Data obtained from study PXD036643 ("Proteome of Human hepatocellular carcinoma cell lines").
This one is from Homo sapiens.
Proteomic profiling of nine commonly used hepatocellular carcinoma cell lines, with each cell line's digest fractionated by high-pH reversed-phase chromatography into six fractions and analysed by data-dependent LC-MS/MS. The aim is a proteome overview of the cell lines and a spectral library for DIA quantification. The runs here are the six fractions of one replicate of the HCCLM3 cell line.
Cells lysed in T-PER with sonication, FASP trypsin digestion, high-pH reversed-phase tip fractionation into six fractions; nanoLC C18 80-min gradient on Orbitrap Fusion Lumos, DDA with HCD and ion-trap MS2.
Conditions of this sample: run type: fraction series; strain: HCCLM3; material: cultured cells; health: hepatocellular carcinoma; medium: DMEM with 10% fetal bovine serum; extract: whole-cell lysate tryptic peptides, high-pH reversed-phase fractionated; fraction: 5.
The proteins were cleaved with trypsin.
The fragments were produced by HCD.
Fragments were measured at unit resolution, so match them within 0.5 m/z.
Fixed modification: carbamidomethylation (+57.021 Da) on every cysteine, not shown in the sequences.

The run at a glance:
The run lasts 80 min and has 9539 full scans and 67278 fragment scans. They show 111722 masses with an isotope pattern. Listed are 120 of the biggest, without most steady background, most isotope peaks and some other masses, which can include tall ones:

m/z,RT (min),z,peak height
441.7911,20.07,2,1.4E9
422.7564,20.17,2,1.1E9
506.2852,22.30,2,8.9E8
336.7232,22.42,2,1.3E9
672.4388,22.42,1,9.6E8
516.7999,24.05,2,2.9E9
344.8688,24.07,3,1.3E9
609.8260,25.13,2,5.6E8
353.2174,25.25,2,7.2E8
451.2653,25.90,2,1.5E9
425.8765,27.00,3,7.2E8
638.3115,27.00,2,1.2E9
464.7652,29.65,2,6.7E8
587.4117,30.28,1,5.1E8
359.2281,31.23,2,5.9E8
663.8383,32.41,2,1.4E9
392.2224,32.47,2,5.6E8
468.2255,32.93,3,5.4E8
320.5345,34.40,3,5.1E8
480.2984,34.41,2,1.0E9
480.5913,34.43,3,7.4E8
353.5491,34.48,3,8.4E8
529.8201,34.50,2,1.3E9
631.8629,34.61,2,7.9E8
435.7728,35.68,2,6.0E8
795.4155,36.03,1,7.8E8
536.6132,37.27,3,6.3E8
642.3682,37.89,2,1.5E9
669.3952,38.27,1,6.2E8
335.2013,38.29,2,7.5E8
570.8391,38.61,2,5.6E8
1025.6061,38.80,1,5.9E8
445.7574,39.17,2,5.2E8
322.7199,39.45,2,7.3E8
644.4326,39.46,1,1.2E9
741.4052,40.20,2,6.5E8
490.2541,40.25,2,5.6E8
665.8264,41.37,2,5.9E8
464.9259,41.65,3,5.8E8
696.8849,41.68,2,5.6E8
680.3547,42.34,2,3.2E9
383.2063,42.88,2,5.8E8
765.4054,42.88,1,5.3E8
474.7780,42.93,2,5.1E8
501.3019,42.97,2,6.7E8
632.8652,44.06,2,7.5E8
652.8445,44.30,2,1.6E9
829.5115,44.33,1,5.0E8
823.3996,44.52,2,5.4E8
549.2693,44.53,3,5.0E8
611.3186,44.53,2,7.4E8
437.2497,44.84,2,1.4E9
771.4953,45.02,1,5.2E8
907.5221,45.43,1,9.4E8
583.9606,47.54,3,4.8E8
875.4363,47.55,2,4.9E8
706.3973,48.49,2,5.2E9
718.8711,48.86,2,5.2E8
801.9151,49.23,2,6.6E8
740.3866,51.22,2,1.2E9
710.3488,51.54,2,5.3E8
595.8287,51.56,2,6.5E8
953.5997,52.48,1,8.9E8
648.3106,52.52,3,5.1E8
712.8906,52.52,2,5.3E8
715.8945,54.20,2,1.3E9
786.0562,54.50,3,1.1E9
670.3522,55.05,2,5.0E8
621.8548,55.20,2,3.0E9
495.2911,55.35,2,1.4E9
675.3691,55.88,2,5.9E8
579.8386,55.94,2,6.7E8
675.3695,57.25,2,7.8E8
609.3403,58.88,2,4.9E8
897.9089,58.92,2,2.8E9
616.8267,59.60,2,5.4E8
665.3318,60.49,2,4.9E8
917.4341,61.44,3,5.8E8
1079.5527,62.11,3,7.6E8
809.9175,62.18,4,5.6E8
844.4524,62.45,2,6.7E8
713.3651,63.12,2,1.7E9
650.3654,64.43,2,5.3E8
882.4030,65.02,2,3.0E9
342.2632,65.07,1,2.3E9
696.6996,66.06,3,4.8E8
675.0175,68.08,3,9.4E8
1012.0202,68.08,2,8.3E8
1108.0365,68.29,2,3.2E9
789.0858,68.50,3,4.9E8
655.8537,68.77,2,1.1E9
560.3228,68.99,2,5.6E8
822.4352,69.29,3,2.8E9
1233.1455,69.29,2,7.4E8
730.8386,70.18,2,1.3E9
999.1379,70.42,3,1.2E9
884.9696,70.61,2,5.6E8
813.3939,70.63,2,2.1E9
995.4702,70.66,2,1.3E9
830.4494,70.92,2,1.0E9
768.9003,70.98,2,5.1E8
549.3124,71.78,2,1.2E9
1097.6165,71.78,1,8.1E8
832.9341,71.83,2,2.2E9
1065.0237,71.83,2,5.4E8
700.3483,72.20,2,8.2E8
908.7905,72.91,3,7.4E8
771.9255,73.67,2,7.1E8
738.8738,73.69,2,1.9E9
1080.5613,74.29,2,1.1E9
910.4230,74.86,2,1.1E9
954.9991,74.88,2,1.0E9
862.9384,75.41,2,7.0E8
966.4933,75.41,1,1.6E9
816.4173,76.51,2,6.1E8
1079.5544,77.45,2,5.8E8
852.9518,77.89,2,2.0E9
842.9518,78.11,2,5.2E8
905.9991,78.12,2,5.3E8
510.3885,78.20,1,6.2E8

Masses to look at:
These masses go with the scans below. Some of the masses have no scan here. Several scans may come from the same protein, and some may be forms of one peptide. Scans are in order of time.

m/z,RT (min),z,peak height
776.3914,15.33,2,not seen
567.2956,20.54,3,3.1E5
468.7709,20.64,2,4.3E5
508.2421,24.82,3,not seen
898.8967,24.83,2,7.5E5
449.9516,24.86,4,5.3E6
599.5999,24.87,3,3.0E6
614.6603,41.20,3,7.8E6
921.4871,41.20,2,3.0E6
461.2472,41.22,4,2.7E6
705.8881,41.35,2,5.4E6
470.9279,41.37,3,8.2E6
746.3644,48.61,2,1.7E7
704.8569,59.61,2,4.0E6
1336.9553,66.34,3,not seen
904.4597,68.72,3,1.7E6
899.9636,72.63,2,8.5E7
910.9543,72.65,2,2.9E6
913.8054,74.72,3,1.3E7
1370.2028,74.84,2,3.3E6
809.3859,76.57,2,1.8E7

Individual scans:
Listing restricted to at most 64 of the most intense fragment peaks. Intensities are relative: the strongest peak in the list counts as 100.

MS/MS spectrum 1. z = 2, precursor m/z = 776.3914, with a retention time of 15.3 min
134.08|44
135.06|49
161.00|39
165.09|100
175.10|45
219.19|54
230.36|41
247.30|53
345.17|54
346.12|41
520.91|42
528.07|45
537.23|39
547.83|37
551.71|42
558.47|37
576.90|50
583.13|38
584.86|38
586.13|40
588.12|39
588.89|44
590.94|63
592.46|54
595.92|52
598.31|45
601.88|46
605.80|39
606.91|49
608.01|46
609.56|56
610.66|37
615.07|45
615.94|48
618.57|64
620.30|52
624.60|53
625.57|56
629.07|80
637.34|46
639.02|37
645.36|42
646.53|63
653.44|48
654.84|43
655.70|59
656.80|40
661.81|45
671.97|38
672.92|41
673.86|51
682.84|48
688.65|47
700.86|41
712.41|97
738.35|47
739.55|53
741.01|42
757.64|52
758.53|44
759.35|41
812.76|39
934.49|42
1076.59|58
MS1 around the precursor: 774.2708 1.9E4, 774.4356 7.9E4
Hits:
- VFTQNSHLANHQR (0.90)
Source protein: Zinc finger protein 347 (ZNF347, Q96SE7) (or a close relative)
Annotated peaks:
175.10,y1
219.19,a2
247.30,b2
625.57,y5
738.35,y6
1076.59,y9

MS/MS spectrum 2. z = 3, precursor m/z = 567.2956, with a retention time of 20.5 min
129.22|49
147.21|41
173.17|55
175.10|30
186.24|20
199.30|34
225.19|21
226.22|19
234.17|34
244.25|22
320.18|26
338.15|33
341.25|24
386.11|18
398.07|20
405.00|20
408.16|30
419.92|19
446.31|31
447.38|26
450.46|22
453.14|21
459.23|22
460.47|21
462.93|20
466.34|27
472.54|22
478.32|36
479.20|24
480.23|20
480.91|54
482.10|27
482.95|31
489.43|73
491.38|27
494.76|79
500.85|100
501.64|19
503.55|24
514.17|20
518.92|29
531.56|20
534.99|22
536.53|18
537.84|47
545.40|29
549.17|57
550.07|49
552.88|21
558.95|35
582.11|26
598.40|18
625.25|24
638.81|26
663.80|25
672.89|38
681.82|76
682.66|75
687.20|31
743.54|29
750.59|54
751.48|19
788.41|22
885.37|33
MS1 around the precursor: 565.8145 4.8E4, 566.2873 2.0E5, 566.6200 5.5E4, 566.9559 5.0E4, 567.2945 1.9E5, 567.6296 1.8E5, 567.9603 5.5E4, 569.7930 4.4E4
Hits:
- SLHSYARPPPVSSSSK (0.99)
Source protein: HMG box-containing protein 1 (HBP1, O60381)
Annotated peaks:
147.21,y1
173.17,a2
234.17,y2
320.18,b3-18
338.15,b3
408.16,y4
500.85,y14^3
681.82,y13^2
750.59,y14^2
788.41,y8
885.37,y9

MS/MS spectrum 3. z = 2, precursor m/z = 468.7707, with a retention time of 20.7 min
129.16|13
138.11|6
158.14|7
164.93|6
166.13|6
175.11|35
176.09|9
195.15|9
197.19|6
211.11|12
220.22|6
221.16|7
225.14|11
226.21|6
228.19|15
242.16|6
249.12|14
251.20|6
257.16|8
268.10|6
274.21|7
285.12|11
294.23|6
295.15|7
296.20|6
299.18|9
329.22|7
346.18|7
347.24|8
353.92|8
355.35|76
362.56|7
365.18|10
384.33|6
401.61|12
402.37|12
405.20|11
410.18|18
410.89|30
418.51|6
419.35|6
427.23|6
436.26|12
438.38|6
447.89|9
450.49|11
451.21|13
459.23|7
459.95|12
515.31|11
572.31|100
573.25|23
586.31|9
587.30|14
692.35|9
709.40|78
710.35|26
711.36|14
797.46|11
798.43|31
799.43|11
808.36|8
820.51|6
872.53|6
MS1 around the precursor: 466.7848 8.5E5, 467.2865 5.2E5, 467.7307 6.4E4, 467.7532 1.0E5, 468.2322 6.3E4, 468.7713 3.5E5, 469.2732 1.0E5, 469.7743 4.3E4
Hits:
- VQHGLQVR (0.99)
Source protein: Histone-lysine N-methyltransferase SETDB1 (SETDB1, Q15047)
Annotated peaks:
158.14,y1-17
175.11,y1
211.11,b2-17
228.19,b2
257.16,y2-17
274.21,y2
347.24,b3-18
355.35,y6^2
365.18,b3
405.20,b4-17
459.95,precursor-18^2
515.31,y4
572.31,y5
573.25,y5 isotope
692.35,y6-17
709.40,y6
710.35,y6 isotope
820.51,y7-17

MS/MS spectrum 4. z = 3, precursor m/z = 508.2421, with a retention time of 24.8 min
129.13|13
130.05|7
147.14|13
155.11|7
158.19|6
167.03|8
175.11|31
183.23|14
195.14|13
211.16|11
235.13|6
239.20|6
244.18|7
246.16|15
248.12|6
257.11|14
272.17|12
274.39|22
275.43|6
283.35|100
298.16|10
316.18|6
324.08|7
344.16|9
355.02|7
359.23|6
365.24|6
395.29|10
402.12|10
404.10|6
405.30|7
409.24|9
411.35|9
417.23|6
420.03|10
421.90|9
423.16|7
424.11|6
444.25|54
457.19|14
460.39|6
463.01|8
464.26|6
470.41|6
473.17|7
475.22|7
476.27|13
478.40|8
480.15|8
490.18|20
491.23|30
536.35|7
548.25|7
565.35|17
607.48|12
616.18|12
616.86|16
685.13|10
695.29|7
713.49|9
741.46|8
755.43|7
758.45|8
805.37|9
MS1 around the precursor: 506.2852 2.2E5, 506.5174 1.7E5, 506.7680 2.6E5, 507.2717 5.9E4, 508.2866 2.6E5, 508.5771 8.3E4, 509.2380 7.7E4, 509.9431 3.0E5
Hits:
- PGHCLMFDHRPR (0.99)
Source protein: Threonine--tRNA ligase 1, cytoplasmic (TARS1, P26639)
Annotated peaks:
155.11,b2
158.19,y1-17
175.11,y1
272.17,y2
283.35,b5^2 or y4^2
411.35,y3-17 or y9^3
457.19,y10^3
480.15,y7^2 or b8^2
536.35,y8^2
565.35,y4 or b5
607.48,y9-18^2
616.18,y9^2
685.13,y10^2
713.49,y11^2

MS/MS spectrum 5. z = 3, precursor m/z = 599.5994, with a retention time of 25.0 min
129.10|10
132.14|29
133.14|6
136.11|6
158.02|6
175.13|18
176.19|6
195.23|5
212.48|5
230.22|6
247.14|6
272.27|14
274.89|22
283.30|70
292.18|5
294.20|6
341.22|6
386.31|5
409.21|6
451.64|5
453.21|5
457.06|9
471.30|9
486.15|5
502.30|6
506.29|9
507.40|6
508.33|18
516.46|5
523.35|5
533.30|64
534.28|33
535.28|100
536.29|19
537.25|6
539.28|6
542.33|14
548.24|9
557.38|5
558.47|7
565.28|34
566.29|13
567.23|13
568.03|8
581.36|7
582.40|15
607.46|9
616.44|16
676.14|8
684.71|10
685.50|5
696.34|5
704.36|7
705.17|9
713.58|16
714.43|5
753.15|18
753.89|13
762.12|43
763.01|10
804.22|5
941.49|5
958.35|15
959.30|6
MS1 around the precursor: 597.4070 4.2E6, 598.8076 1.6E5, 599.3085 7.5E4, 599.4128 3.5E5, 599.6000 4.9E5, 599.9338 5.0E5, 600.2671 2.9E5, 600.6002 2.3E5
Against scan 4, this peptide measures about 274.07 Da heavier. The peaks in common include that scan's y1, y2, y9^2, y10^2, y10^3 and y11^2.
Hits:
- NCPGHCLMFDHRPR (0.99)
Source protein: Threonine--tRNA ligase 1, cytoplasmic (TARS1, P26639)
Annotated peaks:
175.13,y1
247.14,a2
272.27,y2
274.89,b2 or b5-18^2
283.30,y4^2
457.06,y10^3
508.33,y12^3
548.24,b5-18 or y4-17
565.28,y4
616.44,y9^2
684.71,y10^2
713.58,y11^2
762.12,y12^2
958.35,y7
959.30,y7 isotope

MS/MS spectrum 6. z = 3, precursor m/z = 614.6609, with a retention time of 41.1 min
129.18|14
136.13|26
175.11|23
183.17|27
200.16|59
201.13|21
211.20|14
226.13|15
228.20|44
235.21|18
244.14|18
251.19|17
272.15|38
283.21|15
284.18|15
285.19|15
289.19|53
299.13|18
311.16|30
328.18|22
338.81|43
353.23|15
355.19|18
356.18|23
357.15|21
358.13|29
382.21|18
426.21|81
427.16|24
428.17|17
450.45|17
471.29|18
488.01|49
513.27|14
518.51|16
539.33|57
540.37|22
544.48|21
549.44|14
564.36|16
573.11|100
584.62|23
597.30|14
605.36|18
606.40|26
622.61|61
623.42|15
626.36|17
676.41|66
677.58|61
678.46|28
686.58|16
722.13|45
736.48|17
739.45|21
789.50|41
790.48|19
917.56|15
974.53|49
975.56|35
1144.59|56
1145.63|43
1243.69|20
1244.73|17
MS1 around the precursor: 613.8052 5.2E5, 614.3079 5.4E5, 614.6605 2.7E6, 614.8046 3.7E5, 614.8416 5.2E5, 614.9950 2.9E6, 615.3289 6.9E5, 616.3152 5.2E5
Hits:
- GDVQAQVGLGQLHLHGGR (0.99)
Source protein: Protein sel-1 homolog 1 (SEL1L, Q9UBV2)
Annotated peaks:
175.11,y1
244.14,a3
272.15,b3
289.19,y3
338.81,y6^2
382.21,b4-18
426.21,y4
427.16,y4 isotope
471.29,b5
488.01,y9^2
539.33,y5
540.37,y5 isotope
544.48,y10^2
573.11,y11^2
622.61,y12^2
676.41,y6
686.58,y13^2
722.13,y14^2
789.50,y7
790.48,y7 isotope
917.56,y8
974.53,y9
975.56,y9 isotope
1144.59,y11
1145.63,y11 isotope
1243.69,y12
1244.73,y12 isotope

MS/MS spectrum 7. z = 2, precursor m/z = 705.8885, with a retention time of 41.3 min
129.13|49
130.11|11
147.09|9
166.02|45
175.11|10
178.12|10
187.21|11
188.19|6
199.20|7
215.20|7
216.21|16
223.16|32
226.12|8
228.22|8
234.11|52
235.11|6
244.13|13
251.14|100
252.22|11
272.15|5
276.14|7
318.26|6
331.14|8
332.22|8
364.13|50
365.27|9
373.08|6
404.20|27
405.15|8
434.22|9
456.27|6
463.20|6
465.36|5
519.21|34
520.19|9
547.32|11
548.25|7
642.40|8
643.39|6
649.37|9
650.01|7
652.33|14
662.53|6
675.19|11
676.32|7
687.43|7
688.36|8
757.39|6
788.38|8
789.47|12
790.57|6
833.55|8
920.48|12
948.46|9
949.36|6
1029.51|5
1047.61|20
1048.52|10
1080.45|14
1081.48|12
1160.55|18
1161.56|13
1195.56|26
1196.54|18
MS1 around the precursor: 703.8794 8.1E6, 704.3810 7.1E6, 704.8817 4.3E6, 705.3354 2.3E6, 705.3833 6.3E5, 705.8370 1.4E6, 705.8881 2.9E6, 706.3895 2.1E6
Hits:
- IHLVDKWN[+0.9840]GLSK (0.95)
Source protein: Scavenger receptor class B member 1 (SCARB1, Q8WTV0)
Annotated peaks:
129.13,y1-18
147.09,y1
223.16,a2
234.11,y2
251.14,b2
364.13,b3
365.27,b3 isotope
404.20,y4
405.15,y4 isotope
463.20,b4
519.21,y5
520.19,y5 isotope
649.37,y11^2
687.43,y6-18
833.55,y7
948.46,y8
949.36,y8 isotope
1029.51,y9-18
1047.61,y9
1048.52,y9 isotope
1160.55,y10
1161.56,y10 isotope

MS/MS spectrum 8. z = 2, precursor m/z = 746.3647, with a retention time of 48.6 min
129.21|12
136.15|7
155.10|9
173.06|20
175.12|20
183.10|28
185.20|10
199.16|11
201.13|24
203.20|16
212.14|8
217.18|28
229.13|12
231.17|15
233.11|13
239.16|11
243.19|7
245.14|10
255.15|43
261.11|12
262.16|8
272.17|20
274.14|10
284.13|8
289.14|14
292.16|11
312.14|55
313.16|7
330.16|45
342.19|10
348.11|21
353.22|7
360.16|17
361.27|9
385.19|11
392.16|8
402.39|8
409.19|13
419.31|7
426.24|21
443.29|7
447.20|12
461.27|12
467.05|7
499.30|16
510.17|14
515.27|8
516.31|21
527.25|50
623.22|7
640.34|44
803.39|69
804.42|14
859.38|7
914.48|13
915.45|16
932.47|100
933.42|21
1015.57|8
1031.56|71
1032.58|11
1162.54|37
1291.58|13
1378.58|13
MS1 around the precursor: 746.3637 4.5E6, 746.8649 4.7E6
Hits:
- LSEMVEYITHNR (0.99)
Source protein: Serine/threonine-protein phosphatase 2A 56 kDa regulatory subunit gamma isoform (PPP2R5C, Q13362)
Annotated peaks:
136.15,imm. Y
173.06,a2
175.12,y1
183.10,b2-18
201.13,b2
272.17,y2-17
289.14,y2
312.14,b3-18
330.16,b3
402.39,y6^2
409.19,y3-17
426.24,y3
443.29,b4-18
461.27,b4
467.05,y7^2
510.17,y4-17
516.31,y8^2
527.25,y4
623.22,y5-17
640.34,y5
803.39,y6
804.42,y6 isotope
914.48,y7-18
915.45,y7-17
932.47,y7
933.42,y7 isotope
1031.56,y8
1032.58,y8 isotope
1162.54,y9
1291.58,y10
1378.58,y11

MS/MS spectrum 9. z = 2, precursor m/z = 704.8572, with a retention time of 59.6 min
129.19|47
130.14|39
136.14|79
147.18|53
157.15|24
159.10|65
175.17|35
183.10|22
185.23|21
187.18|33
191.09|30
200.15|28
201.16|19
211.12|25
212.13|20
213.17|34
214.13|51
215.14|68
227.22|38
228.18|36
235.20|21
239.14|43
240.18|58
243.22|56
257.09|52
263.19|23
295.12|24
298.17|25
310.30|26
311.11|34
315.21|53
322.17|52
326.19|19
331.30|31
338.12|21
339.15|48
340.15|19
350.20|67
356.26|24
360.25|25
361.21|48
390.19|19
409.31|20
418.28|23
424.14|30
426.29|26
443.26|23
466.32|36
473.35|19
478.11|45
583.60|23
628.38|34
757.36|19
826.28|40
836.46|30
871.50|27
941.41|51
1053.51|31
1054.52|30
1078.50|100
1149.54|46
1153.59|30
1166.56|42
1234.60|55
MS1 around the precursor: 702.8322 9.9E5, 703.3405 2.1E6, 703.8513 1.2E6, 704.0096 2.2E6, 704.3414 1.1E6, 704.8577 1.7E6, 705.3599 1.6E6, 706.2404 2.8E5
Hits:
- LEICNLTPDALK plus a sodium ion in place of a proton (+21.982 Da), site not determined (0.90)
Source protein: Calpain-1 catalytic subunit (CAPN1, P07384)
Annotated peaks:
129.19,y1-18
147.18,y1
215.14,a2
243.22,b2
331.30,y3
338.12,b3-18
356.26,b3
390.19,y7^2
941.41,b8
1053.51,y9
1078.50,b9
1149.54,b10
1166.56,y10

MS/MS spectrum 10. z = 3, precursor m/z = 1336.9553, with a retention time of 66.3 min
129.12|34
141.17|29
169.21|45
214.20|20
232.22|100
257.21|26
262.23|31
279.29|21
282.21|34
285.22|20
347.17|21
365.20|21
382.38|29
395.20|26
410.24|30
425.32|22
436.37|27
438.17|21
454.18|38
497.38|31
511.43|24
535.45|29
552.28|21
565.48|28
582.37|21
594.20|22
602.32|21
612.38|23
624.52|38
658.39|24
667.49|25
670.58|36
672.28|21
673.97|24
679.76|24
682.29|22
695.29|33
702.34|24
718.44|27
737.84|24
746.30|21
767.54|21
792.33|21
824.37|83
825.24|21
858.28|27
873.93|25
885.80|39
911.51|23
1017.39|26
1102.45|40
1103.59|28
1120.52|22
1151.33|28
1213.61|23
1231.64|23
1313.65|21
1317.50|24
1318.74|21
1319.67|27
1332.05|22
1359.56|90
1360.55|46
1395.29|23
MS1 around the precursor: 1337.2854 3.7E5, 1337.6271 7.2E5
Hits:
- KPALTAIEGTAHGEPCHFPFLFLDKEYDECTSDGR (0.90)
Source protein: Protein sel-1 homolog 1 (SEL1L, Q9UBV2)
Annotated peaks:
214.20,y2-18
232.22,y2
279.29,b3-18
347.17,y3
410.24,b4
511.43,b5
582.37,b6
624.52,b13^2
667.49,a7
695.29,y6
737.84,y12^2 or b15^2
824.37,y7
825.24,y7 isotope
885.80,b17^2
1102.45,y9
1103.59,y9 isotope
1359.56,y11
1360.55,y11 isotope

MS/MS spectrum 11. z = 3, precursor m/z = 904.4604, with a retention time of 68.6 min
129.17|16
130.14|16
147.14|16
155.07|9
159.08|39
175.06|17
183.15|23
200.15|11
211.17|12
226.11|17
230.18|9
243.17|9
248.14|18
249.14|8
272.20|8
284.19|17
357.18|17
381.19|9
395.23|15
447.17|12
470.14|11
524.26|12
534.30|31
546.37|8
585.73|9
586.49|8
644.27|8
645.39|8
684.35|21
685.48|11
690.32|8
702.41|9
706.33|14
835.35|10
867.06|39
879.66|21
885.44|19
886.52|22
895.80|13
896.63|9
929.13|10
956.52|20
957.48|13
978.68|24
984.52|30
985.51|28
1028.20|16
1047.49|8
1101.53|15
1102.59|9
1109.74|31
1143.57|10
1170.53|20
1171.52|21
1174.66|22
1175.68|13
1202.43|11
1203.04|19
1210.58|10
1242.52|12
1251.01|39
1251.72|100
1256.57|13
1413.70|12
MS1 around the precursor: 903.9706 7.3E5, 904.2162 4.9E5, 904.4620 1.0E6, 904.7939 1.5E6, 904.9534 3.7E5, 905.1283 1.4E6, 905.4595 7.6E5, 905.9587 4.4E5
Hits:
- LPPGEYVVVPSTFEPNKEGDFVLR plus a sodium ion in place of a proton (+21.982 Da), site not determined (0.90)
Source protein: Calpain-1 catalytic subunit (CAPN1, P07384)
Annotated peaks:
175.06,y1
183.15,a2 or b4^2
211.17,b2
534.30,y4
706.33,y6
835.35,y7
867.06,y23^3
879.66,y15^2
929.13,y16^2
978.68,y17^2
1028.20,y18^2
1109.74,y19^2
1174.66,y10
1175.68,y10 isotope
1203.04,y21^2
1251.01,y22^2

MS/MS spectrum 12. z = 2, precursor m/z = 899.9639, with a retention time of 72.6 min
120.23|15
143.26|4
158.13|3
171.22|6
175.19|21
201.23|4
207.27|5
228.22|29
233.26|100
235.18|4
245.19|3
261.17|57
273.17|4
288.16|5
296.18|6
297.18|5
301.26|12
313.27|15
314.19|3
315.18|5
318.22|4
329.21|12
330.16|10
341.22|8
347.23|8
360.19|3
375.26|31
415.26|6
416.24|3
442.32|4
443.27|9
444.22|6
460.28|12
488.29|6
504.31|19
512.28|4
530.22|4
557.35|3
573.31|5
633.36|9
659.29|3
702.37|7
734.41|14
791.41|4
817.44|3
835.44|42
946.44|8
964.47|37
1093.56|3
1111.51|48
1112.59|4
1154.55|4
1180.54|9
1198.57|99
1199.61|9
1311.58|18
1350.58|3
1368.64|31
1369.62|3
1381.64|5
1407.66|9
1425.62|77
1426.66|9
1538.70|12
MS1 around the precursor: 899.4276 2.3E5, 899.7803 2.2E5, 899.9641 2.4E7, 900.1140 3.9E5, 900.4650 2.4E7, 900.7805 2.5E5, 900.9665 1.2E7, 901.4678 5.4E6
Hits:
- LFIGGLSFETTEESLR (0.99)
Source protein: Heterogeneous nuclear ribonucleoproteins A2/B1 (HNRNPA2B1, P22626)
Annotated peaks:
120.23,imm. F
158.13,y1-17
175.19,y1
233.26,a2
261.17,b2
288.16,y2
375.26,y3
460.28,a5
488.29,b5
504.31,y4
573.31,a6
633.36,y5
734.41,y6
835.44,y7 or b8
946.44,y8-18 or b9-18
964.47,y8
1093.56,y9-18
1111.51,y9
1112.59,y9 isotope
1180.54,y10-18
1198.57,y10
1199.61,y10 isotope
1311.58,y11
1350.58,y12-18
1368.64,y12
1369.62,y12 isotope
1407.66,y13-18
1425.62,y13
1426.66,y13 isotope
1538.70,y14

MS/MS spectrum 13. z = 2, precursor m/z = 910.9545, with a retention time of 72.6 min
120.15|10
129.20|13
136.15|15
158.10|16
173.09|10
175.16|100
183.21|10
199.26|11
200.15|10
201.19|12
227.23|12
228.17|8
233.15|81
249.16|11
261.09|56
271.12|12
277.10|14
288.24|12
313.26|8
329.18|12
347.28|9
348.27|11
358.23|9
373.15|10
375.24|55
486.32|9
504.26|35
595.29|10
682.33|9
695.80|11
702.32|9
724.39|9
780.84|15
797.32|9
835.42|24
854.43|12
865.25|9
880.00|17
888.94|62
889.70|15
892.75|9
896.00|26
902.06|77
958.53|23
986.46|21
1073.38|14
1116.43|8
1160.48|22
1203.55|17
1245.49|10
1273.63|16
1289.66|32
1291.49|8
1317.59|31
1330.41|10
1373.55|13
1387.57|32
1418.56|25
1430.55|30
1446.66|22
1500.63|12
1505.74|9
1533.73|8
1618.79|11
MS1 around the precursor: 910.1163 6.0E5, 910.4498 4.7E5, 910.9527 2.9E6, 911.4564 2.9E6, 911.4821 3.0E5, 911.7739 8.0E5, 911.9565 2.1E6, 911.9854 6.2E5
Against scan 12, this peptide measures about 21.98 Da heavier. The peaks in common include scan 12's b2, y1, y2, y3 and y4.
Hits:
- LFIGGLSFETTEESLR + a sodium ion in place of a proton (+21.982 Da) (site open) (0.90)
Source protein: Heterogeneous nuclear ribonucleoproteins A2/B1 (HNRNPA2B1, P22626)
Annotated peaks:
120.15,imm. F
158.10,y1-17
175.16,y1
233.15,a2
261.09,b2
271.12,y2-17
288.24,y2
358.23,y3-17
375.24,y3
486.32,y4-18
504.26,y4
695.80,y12^2
724.39,y13^2
780.84,y14^2
835.42,y7 or b8
854.43,y15^2
902.06,precursor-18^2
958.53,a9
986.46,y8 or b9
1116.43,y9-17
1289.66,a12
1317.59,b12
1446.66,b13
1505.74,a14
1533.73,b14
1618.79,a15

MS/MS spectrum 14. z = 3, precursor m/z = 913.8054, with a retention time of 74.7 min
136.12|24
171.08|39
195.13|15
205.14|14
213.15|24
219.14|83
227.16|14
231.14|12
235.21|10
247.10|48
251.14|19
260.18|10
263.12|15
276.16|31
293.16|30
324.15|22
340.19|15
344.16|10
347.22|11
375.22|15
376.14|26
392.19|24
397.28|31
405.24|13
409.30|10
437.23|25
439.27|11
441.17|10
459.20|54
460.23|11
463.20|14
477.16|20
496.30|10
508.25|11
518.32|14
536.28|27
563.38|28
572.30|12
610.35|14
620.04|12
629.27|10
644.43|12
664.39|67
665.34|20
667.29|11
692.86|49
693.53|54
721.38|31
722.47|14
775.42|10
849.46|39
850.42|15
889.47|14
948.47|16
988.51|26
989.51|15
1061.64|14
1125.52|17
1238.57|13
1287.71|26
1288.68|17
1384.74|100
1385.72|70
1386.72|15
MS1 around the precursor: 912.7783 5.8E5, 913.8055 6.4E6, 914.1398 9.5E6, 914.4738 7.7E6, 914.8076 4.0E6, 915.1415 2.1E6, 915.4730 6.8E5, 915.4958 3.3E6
Hits:
- DMETIGFAVYEVPPELVGQPAVHLK (0.99)
Source protein: Calpain-1 catalytic subunit (CAPN1, P07384)
Annotated peaks:
136.12,imm. Y
219.14,a2
247.10,b2
260.18,y2
376.14,b3
397.28,y3
459.20,b4-18
460.23,b4-18 isotope
477.16,b4
496.30,y4
572.30,b5-18
629.27,b6-18
644.43,y12^2
664.39,y6
665.34,y6 isotope
692.86,y13^2
775.42,b14^2 or y7-17
849.46,y8
850.42,y8 isotope
948.47,y9
1061.64,y10
1238.57,b11-18
1287.71,y12
1288.68,y12 isotope
1384.74,y13
1385.72,y13 isotope

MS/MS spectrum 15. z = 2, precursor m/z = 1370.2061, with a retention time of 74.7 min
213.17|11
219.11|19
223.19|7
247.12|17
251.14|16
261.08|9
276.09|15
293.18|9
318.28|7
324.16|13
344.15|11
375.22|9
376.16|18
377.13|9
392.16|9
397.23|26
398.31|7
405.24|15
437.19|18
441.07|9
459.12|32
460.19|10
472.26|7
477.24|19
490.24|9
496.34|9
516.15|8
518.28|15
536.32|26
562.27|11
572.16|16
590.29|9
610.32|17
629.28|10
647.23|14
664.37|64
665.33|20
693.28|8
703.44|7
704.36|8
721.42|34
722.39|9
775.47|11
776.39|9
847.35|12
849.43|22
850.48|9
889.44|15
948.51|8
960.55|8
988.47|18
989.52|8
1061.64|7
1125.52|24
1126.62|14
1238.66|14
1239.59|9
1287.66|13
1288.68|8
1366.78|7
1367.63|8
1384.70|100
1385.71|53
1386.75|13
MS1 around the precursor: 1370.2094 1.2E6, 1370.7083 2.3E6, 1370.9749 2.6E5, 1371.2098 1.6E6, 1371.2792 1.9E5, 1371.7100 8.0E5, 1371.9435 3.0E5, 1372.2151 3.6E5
Same neutral mass as scan 14, in a different charge state and at about the same time. Recurring here: that scan's y3, y4, y6, y8, y9, y10, y12 and y13.
Hits:
- DMETIGFAVYEVPPELVGQPAVHLK (0.98)
Source protein: Calpain-1 catalytic subunit (CAPN1, P07384)
Annotated peaks:
219.11,a2
247.12,b2
376.16,b3
397.23,y3
398.31,y3 isotope
459.12,b4-18
460.19,b4-18 isotope
477.24,b4
496.34,y4
562.27,a5
572.16,b5-18
590.29,b5
629.28,b6-18
647.23,b6
664.37,y6
665.33,y6 isotope
847.35,b8-18
849.43,y8
850.48,y8 isotope
948.51,y9
1061.64,y10
1287.66,y12
1288.68,y12 isotope
1366.78,y13-18
1384.70,y13
1385.71,y13 isotope

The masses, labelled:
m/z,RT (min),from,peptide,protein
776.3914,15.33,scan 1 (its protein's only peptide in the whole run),VFTQNSHLANHQR,ZNF347 (or a close relative) (rests on one peptide)
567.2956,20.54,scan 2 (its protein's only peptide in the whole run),SLHSYARPPPVSSSSK,HBP1 (rests on one peptide)
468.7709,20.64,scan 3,VQHGLQVR,SETDB1
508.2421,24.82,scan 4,PGHCLMFDHRPR,TARS1
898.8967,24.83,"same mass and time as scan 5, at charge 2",NCPGHCLMFDHRPR,TARS1
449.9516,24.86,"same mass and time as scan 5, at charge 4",NCPGHCLMFDHRPR,TARS1
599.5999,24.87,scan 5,NCPGHCLMFDHRPR,TARS1
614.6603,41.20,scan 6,GDVQAQVGLGQLHLHGGR,SEL1L
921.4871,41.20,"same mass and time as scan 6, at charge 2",GDVQAQVGLGQLHLHGGR,SEL1L
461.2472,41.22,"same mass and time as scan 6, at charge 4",GDVQAQVGLGQLHLHGGR,SEL1L
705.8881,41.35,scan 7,IHLVDKWN[+0.9840]GLSK,SCARB1
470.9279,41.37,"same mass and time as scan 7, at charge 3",IHLVDKWN[+0.9840]GLSK,SCARB1
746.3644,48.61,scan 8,LSEMVEYITHNR,PPP2R5C
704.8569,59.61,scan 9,"LEICNLTPDALK, carrying a sodium ion in place of a proton (+21.982 Da) at an undetermined site",CAPN1
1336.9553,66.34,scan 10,KPALTAIEGTAHGEPCHFPFLFLDKEYDECTSDGR,SEL1L
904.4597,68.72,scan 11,LPPGEYVVVPSTFEPNKEGDFVLR with a sodium ion in place of a proton (+21.982 Da) (unlocalised),CAPN1
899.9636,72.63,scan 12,LFIGGLSFETTEESLR,HNRNPA2B1
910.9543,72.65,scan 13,"LFIGGLSFETTEESLR and a sodium ion in place of a proton (+21.982 Da), position not fixed by the fragments",HNRNPA2B1
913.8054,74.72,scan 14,DMETIGFAVYEVPPELVGQPAVHLK,CAPN1
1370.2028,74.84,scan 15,DMETIGFAVYEVPPELVGQPAVHLK,CAPN1
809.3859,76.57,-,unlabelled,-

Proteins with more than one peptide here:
- Scans 4 and 5: 2 peptides of Threonine--tRNA ligase 1, cytoplasmic (TARS1, P26639). These scans cover residues 412-425 of its 723 residues.
- Scans 6 and 10: 2 peptides of Protein sel-1 homolog 1 (SEL1L, Q9UBV2). These scans cover residues 112-146 and 371-388 of its 794 residues.
- Scans 9, 11, 14 and 15: 3 peptides of Calpain-1 catalytic subunit (CAPN1, P07384). These scans cover residues 348-359, 437-461 and 489-512 of its 714 residues.